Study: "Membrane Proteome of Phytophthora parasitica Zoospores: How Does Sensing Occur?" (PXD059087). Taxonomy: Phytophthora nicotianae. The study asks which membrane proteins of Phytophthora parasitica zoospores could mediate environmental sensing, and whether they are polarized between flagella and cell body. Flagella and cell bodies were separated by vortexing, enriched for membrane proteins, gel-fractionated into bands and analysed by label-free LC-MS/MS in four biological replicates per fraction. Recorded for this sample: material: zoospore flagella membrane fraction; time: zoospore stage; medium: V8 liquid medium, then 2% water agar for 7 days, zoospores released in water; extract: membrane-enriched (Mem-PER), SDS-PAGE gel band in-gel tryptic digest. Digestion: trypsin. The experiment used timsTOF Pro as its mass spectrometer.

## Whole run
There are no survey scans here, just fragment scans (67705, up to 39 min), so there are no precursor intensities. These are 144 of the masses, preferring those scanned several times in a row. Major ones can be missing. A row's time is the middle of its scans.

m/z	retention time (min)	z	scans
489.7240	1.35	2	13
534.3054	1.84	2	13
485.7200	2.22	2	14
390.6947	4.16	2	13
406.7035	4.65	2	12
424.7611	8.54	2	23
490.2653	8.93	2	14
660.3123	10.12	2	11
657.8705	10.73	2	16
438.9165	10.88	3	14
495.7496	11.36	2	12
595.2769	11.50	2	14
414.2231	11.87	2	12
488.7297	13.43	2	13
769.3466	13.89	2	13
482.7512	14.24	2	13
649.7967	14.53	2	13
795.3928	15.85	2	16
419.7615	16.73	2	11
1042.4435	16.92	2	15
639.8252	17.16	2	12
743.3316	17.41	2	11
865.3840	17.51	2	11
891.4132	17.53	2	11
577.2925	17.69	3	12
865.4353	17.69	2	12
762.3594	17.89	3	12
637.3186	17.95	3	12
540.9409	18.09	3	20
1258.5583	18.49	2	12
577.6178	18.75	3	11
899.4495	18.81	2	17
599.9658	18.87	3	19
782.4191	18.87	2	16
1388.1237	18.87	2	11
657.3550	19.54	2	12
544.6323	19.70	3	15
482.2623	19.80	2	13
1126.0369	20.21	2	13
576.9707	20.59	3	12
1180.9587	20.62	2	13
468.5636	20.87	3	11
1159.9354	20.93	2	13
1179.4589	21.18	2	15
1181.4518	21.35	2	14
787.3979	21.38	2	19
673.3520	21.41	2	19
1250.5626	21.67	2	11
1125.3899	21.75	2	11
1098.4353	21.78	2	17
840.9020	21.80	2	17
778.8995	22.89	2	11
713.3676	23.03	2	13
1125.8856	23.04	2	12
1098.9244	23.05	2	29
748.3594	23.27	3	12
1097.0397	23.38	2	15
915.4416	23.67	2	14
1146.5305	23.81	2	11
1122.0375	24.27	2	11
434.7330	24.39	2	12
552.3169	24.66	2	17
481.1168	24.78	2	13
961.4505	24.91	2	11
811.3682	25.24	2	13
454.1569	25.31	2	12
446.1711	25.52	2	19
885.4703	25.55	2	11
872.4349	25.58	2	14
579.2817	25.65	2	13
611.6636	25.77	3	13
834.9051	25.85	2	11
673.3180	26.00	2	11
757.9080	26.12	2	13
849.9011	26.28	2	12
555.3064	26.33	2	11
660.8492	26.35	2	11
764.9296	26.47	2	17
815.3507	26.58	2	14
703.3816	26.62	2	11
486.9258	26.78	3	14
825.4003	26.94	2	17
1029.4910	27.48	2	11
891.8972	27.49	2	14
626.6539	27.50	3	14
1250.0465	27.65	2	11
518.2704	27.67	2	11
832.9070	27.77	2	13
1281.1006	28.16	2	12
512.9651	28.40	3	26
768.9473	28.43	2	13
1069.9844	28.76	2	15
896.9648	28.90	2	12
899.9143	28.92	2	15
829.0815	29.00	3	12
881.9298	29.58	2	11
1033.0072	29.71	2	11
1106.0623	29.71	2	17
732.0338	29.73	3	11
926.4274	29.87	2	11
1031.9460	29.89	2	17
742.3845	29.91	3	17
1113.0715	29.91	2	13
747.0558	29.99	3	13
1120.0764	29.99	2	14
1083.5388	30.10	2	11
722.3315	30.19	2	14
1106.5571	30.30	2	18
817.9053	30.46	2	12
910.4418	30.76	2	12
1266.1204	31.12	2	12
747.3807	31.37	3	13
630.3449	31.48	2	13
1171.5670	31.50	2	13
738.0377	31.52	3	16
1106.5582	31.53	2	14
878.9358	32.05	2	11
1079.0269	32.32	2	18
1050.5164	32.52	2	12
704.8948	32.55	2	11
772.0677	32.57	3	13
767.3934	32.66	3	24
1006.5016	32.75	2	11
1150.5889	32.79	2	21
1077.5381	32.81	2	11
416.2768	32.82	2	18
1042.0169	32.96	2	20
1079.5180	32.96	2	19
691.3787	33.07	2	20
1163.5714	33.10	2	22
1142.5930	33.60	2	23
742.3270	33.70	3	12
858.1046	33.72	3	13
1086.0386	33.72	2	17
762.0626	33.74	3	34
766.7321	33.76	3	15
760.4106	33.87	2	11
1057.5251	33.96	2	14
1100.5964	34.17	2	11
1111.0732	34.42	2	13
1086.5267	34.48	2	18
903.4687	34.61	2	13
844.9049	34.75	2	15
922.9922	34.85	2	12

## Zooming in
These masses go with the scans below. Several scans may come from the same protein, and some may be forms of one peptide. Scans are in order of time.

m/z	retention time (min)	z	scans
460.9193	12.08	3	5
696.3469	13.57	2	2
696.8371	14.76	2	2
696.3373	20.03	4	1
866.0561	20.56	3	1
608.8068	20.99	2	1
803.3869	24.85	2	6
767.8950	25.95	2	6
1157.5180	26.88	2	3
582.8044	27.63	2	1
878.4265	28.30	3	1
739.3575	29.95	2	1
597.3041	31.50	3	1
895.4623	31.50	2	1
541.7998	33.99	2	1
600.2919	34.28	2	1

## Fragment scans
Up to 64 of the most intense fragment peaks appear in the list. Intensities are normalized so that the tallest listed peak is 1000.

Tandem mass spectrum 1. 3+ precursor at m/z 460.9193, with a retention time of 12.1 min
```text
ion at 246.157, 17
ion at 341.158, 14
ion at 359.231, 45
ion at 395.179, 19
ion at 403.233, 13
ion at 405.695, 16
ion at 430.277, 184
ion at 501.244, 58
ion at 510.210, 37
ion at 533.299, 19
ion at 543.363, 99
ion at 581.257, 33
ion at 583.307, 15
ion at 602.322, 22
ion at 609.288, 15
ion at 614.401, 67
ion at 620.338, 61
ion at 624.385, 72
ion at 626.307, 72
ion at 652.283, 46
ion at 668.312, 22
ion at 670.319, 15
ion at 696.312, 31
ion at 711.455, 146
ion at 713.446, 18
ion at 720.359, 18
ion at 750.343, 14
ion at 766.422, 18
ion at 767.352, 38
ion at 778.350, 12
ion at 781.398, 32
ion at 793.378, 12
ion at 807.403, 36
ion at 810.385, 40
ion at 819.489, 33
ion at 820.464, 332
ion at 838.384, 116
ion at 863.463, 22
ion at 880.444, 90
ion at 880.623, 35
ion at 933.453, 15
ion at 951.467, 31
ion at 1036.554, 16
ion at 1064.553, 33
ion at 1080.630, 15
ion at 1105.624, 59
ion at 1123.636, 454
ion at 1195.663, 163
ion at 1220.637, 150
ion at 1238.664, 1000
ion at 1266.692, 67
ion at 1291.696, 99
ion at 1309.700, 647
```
Proposed peptides: none found

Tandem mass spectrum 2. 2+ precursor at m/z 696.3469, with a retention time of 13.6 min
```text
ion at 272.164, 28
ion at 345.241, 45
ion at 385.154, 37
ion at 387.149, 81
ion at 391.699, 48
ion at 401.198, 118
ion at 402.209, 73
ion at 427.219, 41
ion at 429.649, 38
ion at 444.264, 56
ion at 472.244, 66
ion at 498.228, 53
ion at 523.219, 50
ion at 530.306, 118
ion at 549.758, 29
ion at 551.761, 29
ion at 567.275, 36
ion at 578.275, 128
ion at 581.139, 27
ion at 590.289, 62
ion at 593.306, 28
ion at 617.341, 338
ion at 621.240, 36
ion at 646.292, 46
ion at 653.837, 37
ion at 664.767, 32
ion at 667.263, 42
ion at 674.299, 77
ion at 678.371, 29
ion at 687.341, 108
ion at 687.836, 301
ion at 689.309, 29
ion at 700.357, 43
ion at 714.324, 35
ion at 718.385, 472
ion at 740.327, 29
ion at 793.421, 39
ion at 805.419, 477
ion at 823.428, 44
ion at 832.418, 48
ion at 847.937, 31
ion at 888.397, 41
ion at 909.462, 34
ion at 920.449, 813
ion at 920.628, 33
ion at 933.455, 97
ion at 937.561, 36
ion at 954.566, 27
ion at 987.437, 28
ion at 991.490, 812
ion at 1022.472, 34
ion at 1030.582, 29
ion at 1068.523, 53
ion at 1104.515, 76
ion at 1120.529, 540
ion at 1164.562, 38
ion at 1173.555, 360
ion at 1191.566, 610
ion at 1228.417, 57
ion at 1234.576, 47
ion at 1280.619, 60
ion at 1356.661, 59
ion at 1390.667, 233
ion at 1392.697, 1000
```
Proposed peptides:
  SLAEADSTSANGLR [very high]
Source protein: Flagella associated protein (L917_16368, W2KEQ9)
Annotated peaks: 272.164 is b3 | 401.198 is b4 | 472.244 is b5 | 530.306 is y5 | 551.761 is y11-H2O^2+ | 617.341 is y6 | 674.299 is b7 | 687.341 is parent-H2O^2+ | 687.836 is parent-NH3^2+ | 718.385 is y7 | 805.419 is y8 | 920.449 is y9 | 991.490 is y10 | 1120.529 is y11 | 1173.555 is y12-H2O | 1191.566 is y12

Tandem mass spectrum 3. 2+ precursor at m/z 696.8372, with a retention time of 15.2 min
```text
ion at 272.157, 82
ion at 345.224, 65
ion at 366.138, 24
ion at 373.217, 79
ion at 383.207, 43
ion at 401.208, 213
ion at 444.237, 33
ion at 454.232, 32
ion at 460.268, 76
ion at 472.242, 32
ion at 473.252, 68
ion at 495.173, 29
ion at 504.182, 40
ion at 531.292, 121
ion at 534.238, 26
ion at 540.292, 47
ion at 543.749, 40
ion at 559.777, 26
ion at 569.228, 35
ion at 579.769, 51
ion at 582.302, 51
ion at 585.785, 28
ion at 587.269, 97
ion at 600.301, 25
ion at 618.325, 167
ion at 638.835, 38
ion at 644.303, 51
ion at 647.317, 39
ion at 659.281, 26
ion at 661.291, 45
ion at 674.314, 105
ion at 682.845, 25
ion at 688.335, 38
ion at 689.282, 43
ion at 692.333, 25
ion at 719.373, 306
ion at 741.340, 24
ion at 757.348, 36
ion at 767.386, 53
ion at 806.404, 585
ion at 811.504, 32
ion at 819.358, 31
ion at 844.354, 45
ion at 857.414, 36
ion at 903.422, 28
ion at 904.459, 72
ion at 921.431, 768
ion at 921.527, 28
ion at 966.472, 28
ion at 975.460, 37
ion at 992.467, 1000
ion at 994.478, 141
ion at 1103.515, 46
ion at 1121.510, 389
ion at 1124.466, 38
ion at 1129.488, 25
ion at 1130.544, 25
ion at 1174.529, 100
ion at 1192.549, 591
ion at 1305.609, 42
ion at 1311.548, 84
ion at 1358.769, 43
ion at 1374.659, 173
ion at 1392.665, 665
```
Compared with scan 2, the neutral mass is about 0.98 Da heavier. Recurring here: scan 2's b3, b4 and b5. Shifted by that mass: scan 2's y5 to 531.292, y6 to 618.325, y7 to 719.373, y8 to 806.404, y9 to 921.431.
Proposed peptides:
  SLAEADSTSAN[+0.9840]GLR [high]
Source protein: Flagella associated protein (L917_16368, W2KEQ9)
Annotated peaks: 272.157 is b3 | 345.224 is y3 | 401.208 is b4 | 454.232 is b5-H2O | 472.242 is b5 | 531.292 is y5 | 587.269 is b6 | 618.325 is y6 | 719.373 is y7 | 757.348 is b8-H2O | 806.404 is y8 | 903.422 is y9-H2O | 921.431 is y9 | 992.467 is y10 | 1121.510 is y11 | 1174.529 is y12-H2O | 1192.549 is y12 | 1392.665 is parent

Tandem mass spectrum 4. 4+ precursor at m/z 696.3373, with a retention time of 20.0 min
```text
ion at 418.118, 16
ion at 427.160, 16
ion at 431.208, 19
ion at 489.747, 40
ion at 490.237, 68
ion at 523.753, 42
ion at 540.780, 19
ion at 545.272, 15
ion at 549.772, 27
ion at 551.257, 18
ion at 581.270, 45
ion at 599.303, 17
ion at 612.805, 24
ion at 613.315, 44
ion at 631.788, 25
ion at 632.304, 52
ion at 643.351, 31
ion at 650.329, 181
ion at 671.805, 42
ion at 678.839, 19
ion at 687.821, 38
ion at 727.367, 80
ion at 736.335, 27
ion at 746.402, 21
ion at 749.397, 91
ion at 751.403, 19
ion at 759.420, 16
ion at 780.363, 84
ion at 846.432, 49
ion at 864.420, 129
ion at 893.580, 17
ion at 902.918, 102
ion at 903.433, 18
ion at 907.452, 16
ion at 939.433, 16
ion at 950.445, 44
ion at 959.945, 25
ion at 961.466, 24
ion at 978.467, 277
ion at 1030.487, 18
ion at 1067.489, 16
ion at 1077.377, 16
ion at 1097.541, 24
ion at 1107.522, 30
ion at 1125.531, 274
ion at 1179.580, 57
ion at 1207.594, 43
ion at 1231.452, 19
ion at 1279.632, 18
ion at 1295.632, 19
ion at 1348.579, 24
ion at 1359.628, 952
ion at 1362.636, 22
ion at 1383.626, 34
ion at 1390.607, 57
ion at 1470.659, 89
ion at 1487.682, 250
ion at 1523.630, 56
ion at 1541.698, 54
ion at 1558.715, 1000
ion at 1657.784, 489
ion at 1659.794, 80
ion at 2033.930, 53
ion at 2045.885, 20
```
Proposed peptides:
  HPQSTVVDNFVAQPTDEGDEEGVRR [very high]
Source protein: Flagella associated protein (L917_16368, W2KEQ9)
Annotated peaks: 523.753 is y9^2+ | 551.257 is b5 | 581.270 is y10^2+ | 612.805 is b11^2+ | 631.788 is y11^2+ | 632.304 is b6-H2O | 650.329 is b6 | 671.805 is y12-NH3^2+ | 749.397 is b7 | 864.420 is b8 | 902.918 is y16^2+ | 959.945 is y17^2+ | 978.467 is b9 | 1097.541 is a10 | 1107.522 is b10-H2O | 1125.531 is b10 | 1207.594 is b11-NH3 | 1295.632 is b12 | 1359.628 is y12 | 1470.659 is y13-NH3 | 1487.682 is y13 | 1541.698 is y14-NH3 | 1558.715 is y14 | 1657.784 is y15 | 2033.930 is y18

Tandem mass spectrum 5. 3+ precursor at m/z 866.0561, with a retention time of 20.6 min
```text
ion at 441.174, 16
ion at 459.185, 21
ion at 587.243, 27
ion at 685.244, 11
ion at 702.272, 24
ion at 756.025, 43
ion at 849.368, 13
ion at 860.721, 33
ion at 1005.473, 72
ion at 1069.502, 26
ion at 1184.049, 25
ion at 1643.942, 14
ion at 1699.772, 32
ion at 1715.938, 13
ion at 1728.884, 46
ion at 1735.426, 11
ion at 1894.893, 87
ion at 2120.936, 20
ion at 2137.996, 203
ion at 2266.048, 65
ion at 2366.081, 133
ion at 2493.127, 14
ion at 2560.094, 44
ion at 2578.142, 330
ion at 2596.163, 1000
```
Proposed peptides:
  DNTQQDPVDTEQQQHQLEWEK [high]
Source protein: Flagella associated protein (L917_16368, W2KEQ9)
Annotated peaks: 441.174 is b4-H2O | 459.185 is b4 | 587.243 is b5 | 685.244 is b6-NH3 | 702.272 is b6 | 756.025 is y18^3+ | 1005.473 is y16^2+ | 1069.502 is y17^2+ | 1184.049 is y19^2+ | 1894.893 is y15 | 2120.936 is y17-NH3 | 2137.996 is y17 | 2266.048 is y18 | 2596.163 is parent

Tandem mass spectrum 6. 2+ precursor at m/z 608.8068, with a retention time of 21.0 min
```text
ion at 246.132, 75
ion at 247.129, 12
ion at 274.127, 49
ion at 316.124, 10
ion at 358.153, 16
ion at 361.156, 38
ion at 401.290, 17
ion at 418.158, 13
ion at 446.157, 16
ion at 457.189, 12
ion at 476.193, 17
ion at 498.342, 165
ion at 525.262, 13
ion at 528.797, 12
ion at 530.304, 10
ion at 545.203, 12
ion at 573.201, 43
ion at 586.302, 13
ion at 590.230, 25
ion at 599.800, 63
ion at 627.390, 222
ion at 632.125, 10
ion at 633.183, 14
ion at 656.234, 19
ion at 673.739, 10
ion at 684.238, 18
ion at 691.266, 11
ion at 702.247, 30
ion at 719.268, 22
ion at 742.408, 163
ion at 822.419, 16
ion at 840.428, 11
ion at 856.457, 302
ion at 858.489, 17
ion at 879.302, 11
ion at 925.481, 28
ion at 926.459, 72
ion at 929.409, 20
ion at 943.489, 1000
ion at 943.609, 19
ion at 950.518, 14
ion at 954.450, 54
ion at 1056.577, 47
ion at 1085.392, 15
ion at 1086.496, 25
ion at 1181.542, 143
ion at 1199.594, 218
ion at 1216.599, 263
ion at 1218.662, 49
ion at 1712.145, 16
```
Proposed peptides:
  C[+57.0215]LSNDEPLLR [very high]
Source protein: Flagella associated protein (L917_16368, W2KEQ9)
Annotated peaks: 246.132 is a2 | 274.127 is b2 | 361.156 is b3 | 401.290 is y3 | 446.157 is int SNDE | 457.189 is b4-H2O | 498.342 is y4 | 528.797 is y9^2+ | 573.201 is b5-NH3 | 590.230 is b5 | 599.800 is parent-H2O^2+ | 627.390 is y5 | 702.247 is b6-NH3 | 719.268 is b6 | 742.408 is y6 | 856.457 is y7 | 925.481 is y8-H2O | 926.459 is y8-NH3 | 929.409 is b8 | 943.489 is y8 | 1056.577 is y9 | 1216.599 is parent

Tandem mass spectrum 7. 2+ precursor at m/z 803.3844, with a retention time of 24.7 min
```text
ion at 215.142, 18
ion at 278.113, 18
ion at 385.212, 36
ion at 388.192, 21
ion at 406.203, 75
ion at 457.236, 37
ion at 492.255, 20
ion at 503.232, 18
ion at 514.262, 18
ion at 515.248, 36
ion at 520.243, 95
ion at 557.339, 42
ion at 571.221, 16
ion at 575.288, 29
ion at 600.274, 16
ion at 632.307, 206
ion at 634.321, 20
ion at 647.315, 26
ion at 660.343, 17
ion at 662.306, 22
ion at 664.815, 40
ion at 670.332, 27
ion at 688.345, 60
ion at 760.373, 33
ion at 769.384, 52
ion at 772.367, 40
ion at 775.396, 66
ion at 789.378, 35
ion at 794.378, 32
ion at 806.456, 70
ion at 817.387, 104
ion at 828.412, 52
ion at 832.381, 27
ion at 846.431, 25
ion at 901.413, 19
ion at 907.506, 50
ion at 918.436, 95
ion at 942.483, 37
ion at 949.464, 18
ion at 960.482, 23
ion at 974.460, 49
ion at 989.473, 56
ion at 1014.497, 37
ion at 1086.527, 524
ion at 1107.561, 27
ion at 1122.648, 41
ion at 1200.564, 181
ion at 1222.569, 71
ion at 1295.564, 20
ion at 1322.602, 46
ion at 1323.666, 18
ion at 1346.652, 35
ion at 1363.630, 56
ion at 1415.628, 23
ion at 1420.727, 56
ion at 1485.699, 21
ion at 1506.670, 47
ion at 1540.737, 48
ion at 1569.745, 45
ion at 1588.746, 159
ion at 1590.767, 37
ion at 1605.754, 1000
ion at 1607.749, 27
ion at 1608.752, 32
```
Proposed peptides:
  ELYNPATGQPSWDK [very high]
Source protein: Flagella associated protein (L917_16368, W2KEQ9)
Annotated peaks: 215.142 is a2 | 388.192 is b3-H2O | 406.203 is b3 | 520.243 is b4 | 600.274 is b5-NH3 | 632.307 is y5 | 760.373 is y6 | 789.378 is b7 | 794.378 is parent-H2O^2+ | 817.387 is y7 | 901.413 is y8-NH3 | 918.436 is y8 | 974.460 is b9 | 989.473 is y9 | 1086.527 is y10 | 1200.564 is y11 | 1363.630 is y12 | 1605.754 is parent

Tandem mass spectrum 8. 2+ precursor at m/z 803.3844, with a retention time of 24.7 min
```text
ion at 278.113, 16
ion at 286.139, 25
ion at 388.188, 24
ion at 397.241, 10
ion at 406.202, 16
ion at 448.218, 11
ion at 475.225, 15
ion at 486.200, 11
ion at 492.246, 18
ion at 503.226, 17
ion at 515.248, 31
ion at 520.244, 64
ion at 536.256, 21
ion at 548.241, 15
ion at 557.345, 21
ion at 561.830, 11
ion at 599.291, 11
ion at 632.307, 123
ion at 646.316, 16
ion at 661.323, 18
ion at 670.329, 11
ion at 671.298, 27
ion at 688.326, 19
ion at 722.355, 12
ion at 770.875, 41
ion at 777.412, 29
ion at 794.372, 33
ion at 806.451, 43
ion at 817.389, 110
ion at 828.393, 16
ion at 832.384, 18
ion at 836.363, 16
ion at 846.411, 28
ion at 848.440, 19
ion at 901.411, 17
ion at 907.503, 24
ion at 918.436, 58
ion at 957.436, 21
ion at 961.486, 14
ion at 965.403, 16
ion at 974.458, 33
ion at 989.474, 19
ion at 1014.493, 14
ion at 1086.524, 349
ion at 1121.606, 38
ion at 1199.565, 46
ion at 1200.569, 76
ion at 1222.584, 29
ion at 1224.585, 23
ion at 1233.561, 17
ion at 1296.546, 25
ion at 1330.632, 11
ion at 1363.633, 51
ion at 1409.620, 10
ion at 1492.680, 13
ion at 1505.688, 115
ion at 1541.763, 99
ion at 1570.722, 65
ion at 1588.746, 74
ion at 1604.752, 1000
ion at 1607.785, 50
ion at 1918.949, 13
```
Same precursor as scan 7 and at about the same time. Shared peaks include scan 7's b9, y5, y7, y8, y9, y10, y11 and y12.
Proposed peptides:
  ELYNPATGQPSWDK [very high]
Source protein: Flagella associated protein (L917_16368, W2KEQ9)
Annotated peaks: 388.188 is b3-H2O | 406.202 is b3 | 448.218 is y3 | 486.200 is int PSWD | 492.246 is a4 | 520.244 is b4 | 599.291 is b5-H2O | 632.307 is y5 | 670.329 is b6-H2O | 671.298 is b6-NH3 | 688.326 is b6 | 794.372 is parent-H2O^2+ | 817.389 is y7 | 828.393 is b8-H2O | 846.411 is b8 | 901.411 is y8-NH3 | 918.436 is y8 | 957.436 is b9-NH3 | 974.458 is b9 | 989.474 is y9 | 1086.524 is y10 | 1200.569 is y11 | 1363.633 is y12

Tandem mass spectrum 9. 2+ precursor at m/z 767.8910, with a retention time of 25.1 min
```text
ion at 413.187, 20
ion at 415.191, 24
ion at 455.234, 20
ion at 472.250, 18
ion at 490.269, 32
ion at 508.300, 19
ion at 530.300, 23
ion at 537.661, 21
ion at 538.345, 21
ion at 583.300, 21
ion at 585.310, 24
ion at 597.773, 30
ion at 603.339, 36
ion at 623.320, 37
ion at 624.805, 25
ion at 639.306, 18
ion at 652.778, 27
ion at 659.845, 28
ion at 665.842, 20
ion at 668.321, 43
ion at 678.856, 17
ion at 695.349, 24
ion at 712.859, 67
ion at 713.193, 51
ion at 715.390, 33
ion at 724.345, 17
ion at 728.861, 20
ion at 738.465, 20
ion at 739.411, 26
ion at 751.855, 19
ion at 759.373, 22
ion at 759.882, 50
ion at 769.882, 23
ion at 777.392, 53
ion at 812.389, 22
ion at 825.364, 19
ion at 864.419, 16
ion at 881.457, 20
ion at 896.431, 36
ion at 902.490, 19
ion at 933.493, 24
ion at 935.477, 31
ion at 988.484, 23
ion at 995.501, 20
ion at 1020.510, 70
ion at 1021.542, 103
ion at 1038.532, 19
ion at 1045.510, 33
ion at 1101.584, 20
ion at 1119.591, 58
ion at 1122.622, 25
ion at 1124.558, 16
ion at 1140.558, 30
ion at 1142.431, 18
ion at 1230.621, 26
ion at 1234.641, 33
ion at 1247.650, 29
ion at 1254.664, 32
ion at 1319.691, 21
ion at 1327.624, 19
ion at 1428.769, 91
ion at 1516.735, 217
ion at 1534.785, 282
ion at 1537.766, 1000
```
Proposed peptides: unassigned

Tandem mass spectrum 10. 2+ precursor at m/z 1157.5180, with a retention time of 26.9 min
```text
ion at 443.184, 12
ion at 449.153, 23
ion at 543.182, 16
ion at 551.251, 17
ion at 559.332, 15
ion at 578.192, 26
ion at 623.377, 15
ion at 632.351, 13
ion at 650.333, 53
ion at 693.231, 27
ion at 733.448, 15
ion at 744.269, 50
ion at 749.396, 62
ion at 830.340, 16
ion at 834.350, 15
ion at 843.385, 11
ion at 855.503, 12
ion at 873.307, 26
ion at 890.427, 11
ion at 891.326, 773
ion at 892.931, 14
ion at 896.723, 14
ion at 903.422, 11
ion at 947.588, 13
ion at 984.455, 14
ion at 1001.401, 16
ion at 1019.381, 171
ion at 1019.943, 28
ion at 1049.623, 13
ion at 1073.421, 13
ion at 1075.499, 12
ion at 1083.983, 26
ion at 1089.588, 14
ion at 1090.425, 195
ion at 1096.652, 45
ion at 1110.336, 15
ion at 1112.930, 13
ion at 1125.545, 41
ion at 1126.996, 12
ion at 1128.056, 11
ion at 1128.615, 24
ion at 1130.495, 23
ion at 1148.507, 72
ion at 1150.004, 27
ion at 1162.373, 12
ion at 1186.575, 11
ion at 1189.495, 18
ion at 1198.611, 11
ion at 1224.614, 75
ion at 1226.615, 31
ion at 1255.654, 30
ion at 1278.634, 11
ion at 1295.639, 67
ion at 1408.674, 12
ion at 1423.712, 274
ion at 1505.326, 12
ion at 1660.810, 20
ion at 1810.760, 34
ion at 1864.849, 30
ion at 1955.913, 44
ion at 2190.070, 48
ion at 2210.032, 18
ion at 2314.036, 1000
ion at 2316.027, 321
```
Compared with scan 4, this peptide measures about 468.30 Da lighter. Shared peaks include scan 4's b5, b6, b7, b10 and b12. Moved by the same mass: that scan's y12 to 891.326 (y8 here), y13 to 1019.381 (y9 here), y14 to 1090.425 (y10 here), y15 to 1189.495 (y11 here).
Proposed peptides:
  HPQSTVVDNFVAQPTDEGDEE [very high]
Source protein: Flagella associated protein (L917_16368, W2KEQ9)
Annotated peaks: 449.153 is y4 | 551.251 is b5 | 578.192 is y5 | 650.333 is b6 | 693.231 is y6 | 749.396 is b7 | 873.307 is y8-H2O | 891.326 is y8 | 1019.381 is y9 | 1083.983 is b20^2+ | 1090.425 is y10 | 1125.545 is b10 | 1148.507 is parent-H2O^2+ | 1189.495 is y11 | 1224.614 is b11 | 1278.634 is b12-NH3 | 1295.639 is b12 | 1423.712 is b13 | 1864.849 is y17 | 2314.036 is parent

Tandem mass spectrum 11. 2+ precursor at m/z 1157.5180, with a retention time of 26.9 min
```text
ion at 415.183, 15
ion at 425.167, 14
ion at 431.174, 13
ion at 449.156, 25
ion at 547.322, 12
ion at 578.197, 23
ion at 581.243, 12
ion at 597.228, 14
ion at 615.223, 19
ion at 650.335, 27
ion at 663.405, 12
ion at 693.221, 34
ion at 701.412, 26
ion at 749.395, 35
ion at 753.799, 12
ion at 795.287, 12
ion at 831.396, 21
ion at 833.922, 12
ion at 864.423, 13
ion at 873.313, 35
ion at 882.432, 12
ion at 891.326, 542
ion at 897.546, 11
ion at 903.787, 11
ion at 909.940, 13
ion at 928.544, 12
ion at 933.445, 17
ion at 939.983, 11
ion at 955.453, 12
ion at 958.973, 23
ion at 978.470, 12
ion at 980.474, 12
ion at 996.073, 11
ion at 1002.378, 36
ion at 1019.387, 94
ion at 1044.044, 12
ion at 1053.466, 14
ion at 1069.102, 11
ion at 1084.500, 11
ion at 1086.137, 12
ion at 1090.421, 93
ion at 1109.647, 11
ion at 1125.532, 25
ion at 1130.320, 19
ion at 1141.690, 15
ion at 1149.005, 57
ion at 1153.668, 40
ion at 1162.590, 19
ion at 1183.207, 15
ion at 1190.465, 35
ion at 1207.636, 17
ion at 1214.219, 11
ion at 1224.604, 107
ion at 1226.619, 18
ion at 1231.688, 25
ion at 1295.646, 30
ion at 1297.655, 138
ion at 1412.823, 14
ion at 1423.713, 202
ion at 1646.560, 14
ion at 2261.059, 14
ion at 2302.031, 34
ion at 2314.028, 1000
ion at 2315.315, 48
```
The same precursor as scan 10 and at about the same time. The peaks in common include scan 10's b12, b13, y4, y5, y6, y8, y9 and y10.
Proposed peptides:
  HPQSTVVDNFVAQPTDEGDEE [very high]
Source protein: Flagella associated protein (L917_16368, W2KEQ9)
Annotated peaks: 449.156 is y4 | 578.197 is y5 | 650.335 is b6 | 693.221 is y6 | 749.395 is b7 | 864.423 is b8 | 873.313 is y8-H2O | 891.326 is y8 | 933.445 is b17^2+ | 978.470 is b9 | 1019.387 is y9 | 1090.421 is y10 | 1125.532 is b10 | 1149.005 is parent-NH3^2+ | 1224.604 is b11 | 1295.646 is b12 | 1423.713 is b13 | 2314.028 is parent

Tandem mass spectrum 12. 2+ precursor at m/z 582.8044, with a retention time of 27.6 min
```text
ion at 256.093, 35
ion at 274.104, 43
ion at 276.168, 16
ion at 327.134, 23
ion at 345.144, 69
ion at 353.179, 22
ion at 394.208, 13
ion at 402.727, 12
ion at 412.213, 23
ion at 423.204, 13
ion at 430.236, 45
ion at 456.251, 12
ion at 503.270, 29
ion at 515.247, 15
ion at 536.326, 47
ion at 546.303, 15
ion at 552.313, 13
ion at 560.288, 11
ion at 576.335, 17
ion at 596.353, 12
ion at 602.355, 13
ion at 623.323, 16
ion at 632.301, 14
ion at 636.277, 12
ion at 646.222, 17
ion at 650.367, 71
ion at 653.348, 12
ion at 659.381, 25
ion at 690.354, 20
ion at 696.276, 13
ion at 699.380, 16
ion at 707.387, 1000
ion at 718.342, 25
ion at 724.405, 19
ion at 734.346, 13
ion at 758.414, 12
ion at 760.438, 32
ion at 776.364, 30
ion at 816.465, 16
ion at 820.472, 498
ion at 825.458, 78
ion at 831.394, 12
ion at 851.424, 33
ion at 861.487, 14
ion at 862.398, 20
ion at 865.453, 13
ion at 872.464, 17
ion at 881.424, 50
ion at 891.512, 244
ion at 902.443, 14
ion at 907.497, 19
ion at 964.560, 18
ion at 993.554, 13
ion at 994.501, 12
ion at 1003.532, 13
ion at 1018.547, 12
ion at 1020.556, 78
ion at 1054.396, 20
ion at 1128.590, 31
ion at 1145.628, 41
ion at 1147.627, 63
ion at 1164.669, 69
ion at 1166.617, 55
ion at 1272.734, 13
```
Proposed peptides:
  GSEALGNFLTR [very high]
Source protein: Cns1/TTC4 wheel domain-containing protein (L914_11997, W2GHT5)
Annotated peaks: 256.093 is b3-H2O | 274.104 is b3 | 276.168 is y2 | 327.134 is b4-H2O | 345.144 is b4 | 515.247 is b6 | 536.326 is y4 | 650.367 is y5 | 690.354 is y6-NH3 | 707.387 is y6 | 776.364 is b8 | 820.472 is y7 | 891.512 is y8 | 1003.532 is y9-NH3 | 1020.556 is y9

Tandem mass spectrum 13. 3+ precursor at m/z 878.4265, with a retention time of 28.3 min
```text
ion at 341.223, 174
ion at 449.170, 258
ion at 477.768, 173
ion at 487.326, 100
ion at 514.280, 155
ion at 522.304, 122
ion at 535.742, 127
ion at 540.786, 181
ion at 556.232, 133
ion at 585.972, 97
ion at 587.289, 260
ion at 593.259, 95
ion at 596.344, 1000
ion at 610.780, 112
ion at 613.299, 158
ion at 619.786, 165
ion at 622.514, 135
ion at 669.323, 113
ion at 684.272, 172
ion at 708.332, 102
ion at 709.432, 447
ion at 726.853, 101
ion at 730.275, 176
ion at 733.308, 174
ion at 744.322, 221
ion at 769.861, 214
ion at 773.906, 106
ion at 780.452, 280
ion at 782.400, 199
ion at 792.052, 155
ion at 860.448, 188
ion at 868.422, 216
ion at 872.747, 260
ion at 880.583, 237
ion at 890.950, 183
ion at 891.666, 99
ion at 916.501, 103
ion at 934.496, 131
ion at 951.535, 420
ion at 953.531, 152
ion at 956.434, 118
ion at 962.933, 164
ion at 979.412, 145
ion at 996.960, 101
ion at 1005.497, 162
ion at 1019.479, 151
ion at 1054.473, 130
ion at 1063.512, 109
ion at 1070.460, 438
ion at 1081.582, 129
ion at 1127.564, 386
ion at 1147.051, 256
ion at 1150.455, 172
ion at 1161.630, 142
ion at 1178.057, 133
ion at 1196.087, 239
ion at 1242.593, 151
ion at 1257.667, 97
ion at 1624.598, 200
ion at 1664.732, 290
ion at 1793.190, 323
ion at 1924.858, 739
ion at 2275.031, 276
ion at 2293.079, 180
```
Proposed peptides:
  EIVPTDEDGNPAVDTEGNALPASPPK [high]
Source protein: Flagella associated protein (L917_16368, W2KEQ9)
Annotated peaks: 341.223 is y3 | 522.304 is b5-H2O | 540.786 is y11^2+ | 596.344 is y6 | 709.432 is y7 | 773.906 is y16-NH3^2+ | 780.452 is y8 | 782.400 is y16^2+ | 872.747 is parent-NH3^3+ | 934.496 is y10-NH3 | 951.535 is y10 | 956.434 is b9 | 1070.460 is b10 | 1196.087 is y24^2+ | 1664.732 is b16-H2O | 1924.858 is b19 | 2275.031 is b23-H2O | 2293.079 is b23

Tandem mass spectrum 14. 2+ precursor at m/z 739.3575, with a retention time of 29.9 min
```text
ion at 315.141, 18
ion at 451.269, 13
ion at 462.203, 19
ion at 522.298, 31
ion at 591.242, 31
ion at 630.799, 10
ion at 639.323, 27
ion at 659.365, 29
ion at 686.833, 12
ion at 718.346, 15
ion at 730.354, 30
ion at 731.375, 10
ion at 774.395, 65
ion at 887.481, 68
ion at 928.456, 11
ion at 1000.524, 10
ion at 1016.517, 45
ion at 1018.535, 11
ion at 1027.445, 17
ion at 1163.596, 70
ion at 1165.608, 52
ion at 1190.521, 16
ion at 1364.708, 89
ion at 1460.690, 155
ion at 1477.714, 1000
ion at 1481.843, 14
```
Proposed peptides:
  [+42.0106]-ASNFELDHAYLR [very high]
Source protein: Flagella associated protein (L917_16368, W2KEQ9)
Annotated peaks: 451.269 is y3 | 462.203 is b4 | 522.298 is y4 | 591.242 is b5 | 630.799 is y10-NH3^2+ | 639.323 is y10^2+ | 659.365 is y5 | 730.354 is parent-H2O^2+ | 774.395 is y6 | 887.481 is y7 | 1016.517 is y8 | 1027.445 is b9 | 1163.596 is y9 | 1190.521 is b10 | 1477.714 is parent

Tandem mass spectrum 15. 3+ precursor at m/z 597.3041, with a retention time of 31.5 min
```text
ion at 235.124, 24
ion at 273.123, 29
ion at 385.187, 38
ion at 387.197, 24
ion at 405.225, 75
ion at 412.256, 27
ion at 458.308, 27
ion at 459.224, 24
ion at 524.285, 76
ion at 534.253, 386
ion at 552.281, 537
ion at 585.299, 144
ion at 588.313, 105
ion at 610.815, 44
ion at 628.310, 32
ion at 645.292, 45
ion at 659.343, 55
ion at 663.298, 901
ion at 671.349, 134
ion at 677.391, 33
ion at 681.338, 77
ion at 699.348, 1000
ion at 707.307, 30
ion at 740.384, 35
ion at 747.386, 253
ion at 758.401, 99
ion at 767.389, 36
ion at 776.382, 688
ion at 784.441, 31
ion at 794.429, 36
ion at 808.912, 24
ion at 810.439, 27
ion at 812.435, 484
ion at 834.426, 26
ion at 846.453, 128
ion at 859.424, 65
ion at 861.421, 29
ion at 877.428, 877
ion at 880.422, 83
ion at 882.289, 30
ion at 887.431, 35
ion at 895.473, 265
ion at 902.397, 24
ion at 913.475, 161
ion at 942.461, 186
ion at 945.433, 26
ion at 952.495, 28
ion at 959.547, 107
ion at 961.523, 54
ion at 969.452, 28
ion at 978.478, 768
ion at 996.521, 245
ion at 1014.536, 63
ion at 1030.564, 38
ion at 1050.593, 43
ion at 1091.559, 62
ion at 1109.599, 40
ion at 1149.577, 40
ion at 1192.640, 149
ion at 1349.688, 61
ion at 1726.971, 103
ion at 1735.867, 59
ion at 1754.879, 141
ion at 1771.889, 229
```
Proposed peptides:
  HATELFLTTLEETER [very high]
Source protein: Flagella associated protein (L917_16368, W2KEQ9)
Annotated peaks: 387.197 is y3-H2O | 524.285 is a5 | 534.253 is y4 | 552.281 is b5 | 610.815 is y10-H2O^2+ | 645.292 is y5-H2O | 663.298 is y5 | 671.349 is a6 | 681.338 is b6-H2O | 699.348 is b6 | 776.382 is y6 | 784.441 is a7 | 794.429 is b7-H2O | 812.435 is b7 | 859.424 is y7-H2O | 877.428 is y7 | 895.473 is b8-H2O | 913.475 is b8 | 978.478 is y8 | 996.521 is b9-H2O | 1014.536 is b9 | 1091.559 is y9 | 1109.599 is b10-H2O

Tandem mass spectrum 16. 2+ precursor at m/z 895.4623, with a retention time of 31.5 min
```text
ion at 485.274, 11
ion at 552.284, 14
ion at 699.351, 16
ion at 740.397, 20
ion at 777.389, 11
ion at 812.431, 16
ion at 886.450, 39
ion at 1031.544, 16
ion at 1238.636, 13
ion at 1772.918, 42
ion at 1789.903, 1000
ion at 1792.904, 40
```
Same neutral mass as scan 15, at another charge and at about the same time. The peaks in common include that scan's b5, b6 and b7.
Proposed peptides:
  HATELFLTTLEETER [low]
Source protein: Flagella associated protein (L917_16368, W2KEQ9), if the peptide is right
Annotated peaks: 552.284 is b5 | 699.351 is b6 | 812.431 is b7 | 886.450 is parent-H2O^2+ | 1238.636 is y10 | 1789.903 is parent

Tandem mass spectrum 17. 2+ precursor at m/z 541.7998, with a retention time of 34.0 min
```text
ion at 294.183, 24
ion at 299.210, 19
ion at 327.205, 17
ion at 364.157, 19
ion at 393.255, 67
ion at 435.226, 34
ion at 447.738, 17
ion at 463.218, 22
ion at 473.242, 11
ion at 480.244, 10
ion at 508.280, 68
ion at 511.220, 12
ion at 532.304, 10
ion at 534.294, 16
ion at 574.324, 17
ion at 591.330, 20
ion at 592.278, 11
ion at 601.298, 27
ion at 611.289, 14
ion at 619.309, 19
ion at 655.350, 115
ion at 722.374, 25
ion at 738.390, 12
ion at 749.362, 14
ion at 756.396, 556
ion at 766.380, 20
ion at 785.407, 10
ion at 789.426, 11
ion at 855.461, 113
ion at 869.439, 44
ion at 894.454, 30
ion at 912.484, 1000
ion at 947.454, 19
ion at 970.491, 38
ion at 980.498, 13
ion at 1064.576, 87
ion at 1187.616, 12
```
Proposed peptides:
  GIGVTFDVFK [very high]
Source protein: Flagella associated protein (L917_16368, W2KEQ9)
Annotated peaks: 294.183 is y2 | 299.210 is a4 | 327.205 is b4 | 393.255 is y3 | 447.738 is y8-H2O^2+ | 508.280 is y4 | 655.350 is y5 | 738.390 is y6-H2O | 756.396 is y6 | 789.426 is b8 | 855.461 is y7 | 912.484 is y8

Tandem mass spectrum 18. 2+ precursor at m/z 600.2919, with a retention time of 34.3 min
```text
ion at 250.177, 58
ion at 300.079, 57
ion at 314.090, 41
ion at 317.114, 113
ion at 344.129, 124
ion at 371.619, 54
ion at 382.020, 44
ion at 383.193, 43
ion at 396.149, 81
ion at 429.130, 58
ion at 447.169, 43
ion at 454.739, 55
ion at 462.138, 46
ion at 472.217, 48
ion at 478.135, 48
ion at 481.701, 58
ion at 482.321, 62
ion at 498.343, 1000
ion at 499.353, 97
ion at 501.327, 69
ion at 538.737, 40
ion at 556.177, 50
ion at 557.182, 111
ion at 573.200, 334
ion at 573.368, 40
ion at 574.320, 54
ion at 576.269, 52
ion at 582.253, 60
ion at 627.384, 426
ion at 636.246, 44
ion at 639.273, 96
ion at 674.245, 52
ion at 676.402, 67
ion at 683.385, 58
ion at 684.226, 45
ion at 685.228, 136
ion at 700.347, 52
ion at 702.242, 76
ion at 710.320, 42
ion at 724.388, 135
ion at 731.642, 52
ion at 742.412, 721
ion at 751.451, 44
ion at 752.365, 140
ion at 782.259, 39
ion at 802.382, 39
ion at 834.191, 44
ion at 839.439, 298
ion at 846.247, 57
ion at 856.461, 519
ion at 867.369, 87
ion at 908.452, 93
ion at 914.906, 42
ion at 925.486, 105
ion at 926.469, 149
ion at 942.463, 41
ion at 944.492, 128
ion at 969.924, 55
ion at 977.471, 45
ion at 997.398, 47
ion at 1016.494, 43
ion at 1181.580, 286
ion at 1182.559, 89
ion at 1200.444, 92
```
Proposed peptides:
  C[+39.9949]LSNDEPLLR [low]
Source protein: Flagella associated protein (L917_16368, W2KEQ9), if the peptide is right
Annotated peaks: 344.129 is b3 | 498.343 is y4 | 556.177 is b5-NH3 | 573.200 is b5 | 627.384 is y5 | 674.245 is a6 | 684.226 is b6-H2O | 702.242 is b6 | 742.412 is y6 | 856.461 is y7 | 925.486 is y8-H2O | 926.469 is y8-NH3

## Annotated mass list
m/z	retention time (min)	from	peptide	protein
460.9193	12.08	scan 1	unlabelled	-
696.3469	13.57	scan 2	SLAEADSTSANGLR	Flagella associated protein (W2KEQ9)
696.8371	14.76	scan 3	SLAEADSTSAN[+0.9840]GLR	Flagella associated protein (W2KEQ9)
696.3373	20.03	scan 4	HPQSTVVDNFVAQPTDEGDEEGVRR	Flagella associated protein (W2KEQ9)
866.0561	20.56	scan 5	DNTQQDPVDTEQQQHQLEWEK	Flagella associated protein (W2KEQ9)
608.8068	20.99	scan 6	C[+57.0215]LSNDEPLLR	Flagella associated protein (W2KEQ9)
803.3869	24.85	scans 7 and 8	ELYNPATGQPSWDK	Flagella associated protein (W2KEQ9)
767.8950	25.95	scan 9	unlabelled	-
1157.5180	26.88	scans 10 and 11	HPQSTVVDNFVAQPTDEGDEE	Flagella associated protein (W2KEQ9)
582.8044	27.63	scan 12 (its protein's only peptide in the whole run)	GSEALGNFLTR	Cns1/TTC4 wheel domain-containing protein (W2GHT5) (rests on one peptide)
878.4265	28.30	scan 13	EIVPTDEDGNPAVDTEGNALPASPPK	Flagella associated protein (W2KEQ9)
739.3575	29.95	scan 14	[+42.0106]-ASNFELDHAYLR	Flagella associated protein (W2KEQ9)
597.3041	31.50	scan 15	HATELFLTTLEETER	Flagella associated protein (W2KEQ9)
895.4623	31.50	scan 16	HATELFLTTLEETER (uncertain)	Flagella associated protein (W2KEQ9), if the peptide is right
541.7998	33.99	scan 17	GIGVTFDVFK	Flagella associated protein (W2KEQ9)
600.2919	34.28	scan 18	C[+39.9949]LSNDEPLLR (only a guess)	Flagella associated protein (W2KEQ9), if the peptide is right

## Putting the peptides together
- Scans 2, 3, 4, 5, 6, 7, 8, 10, 11, 13, 14, 15 and 17: 10 peptides of Flagella associated protein (L917_16368, W2KEQ9). These scans cover residues 2-13, 70-90, 151-211, 289-303, 313-322, 414-427 and 453-466 of its 541 residues. Scans 16 and 18 may belong here too.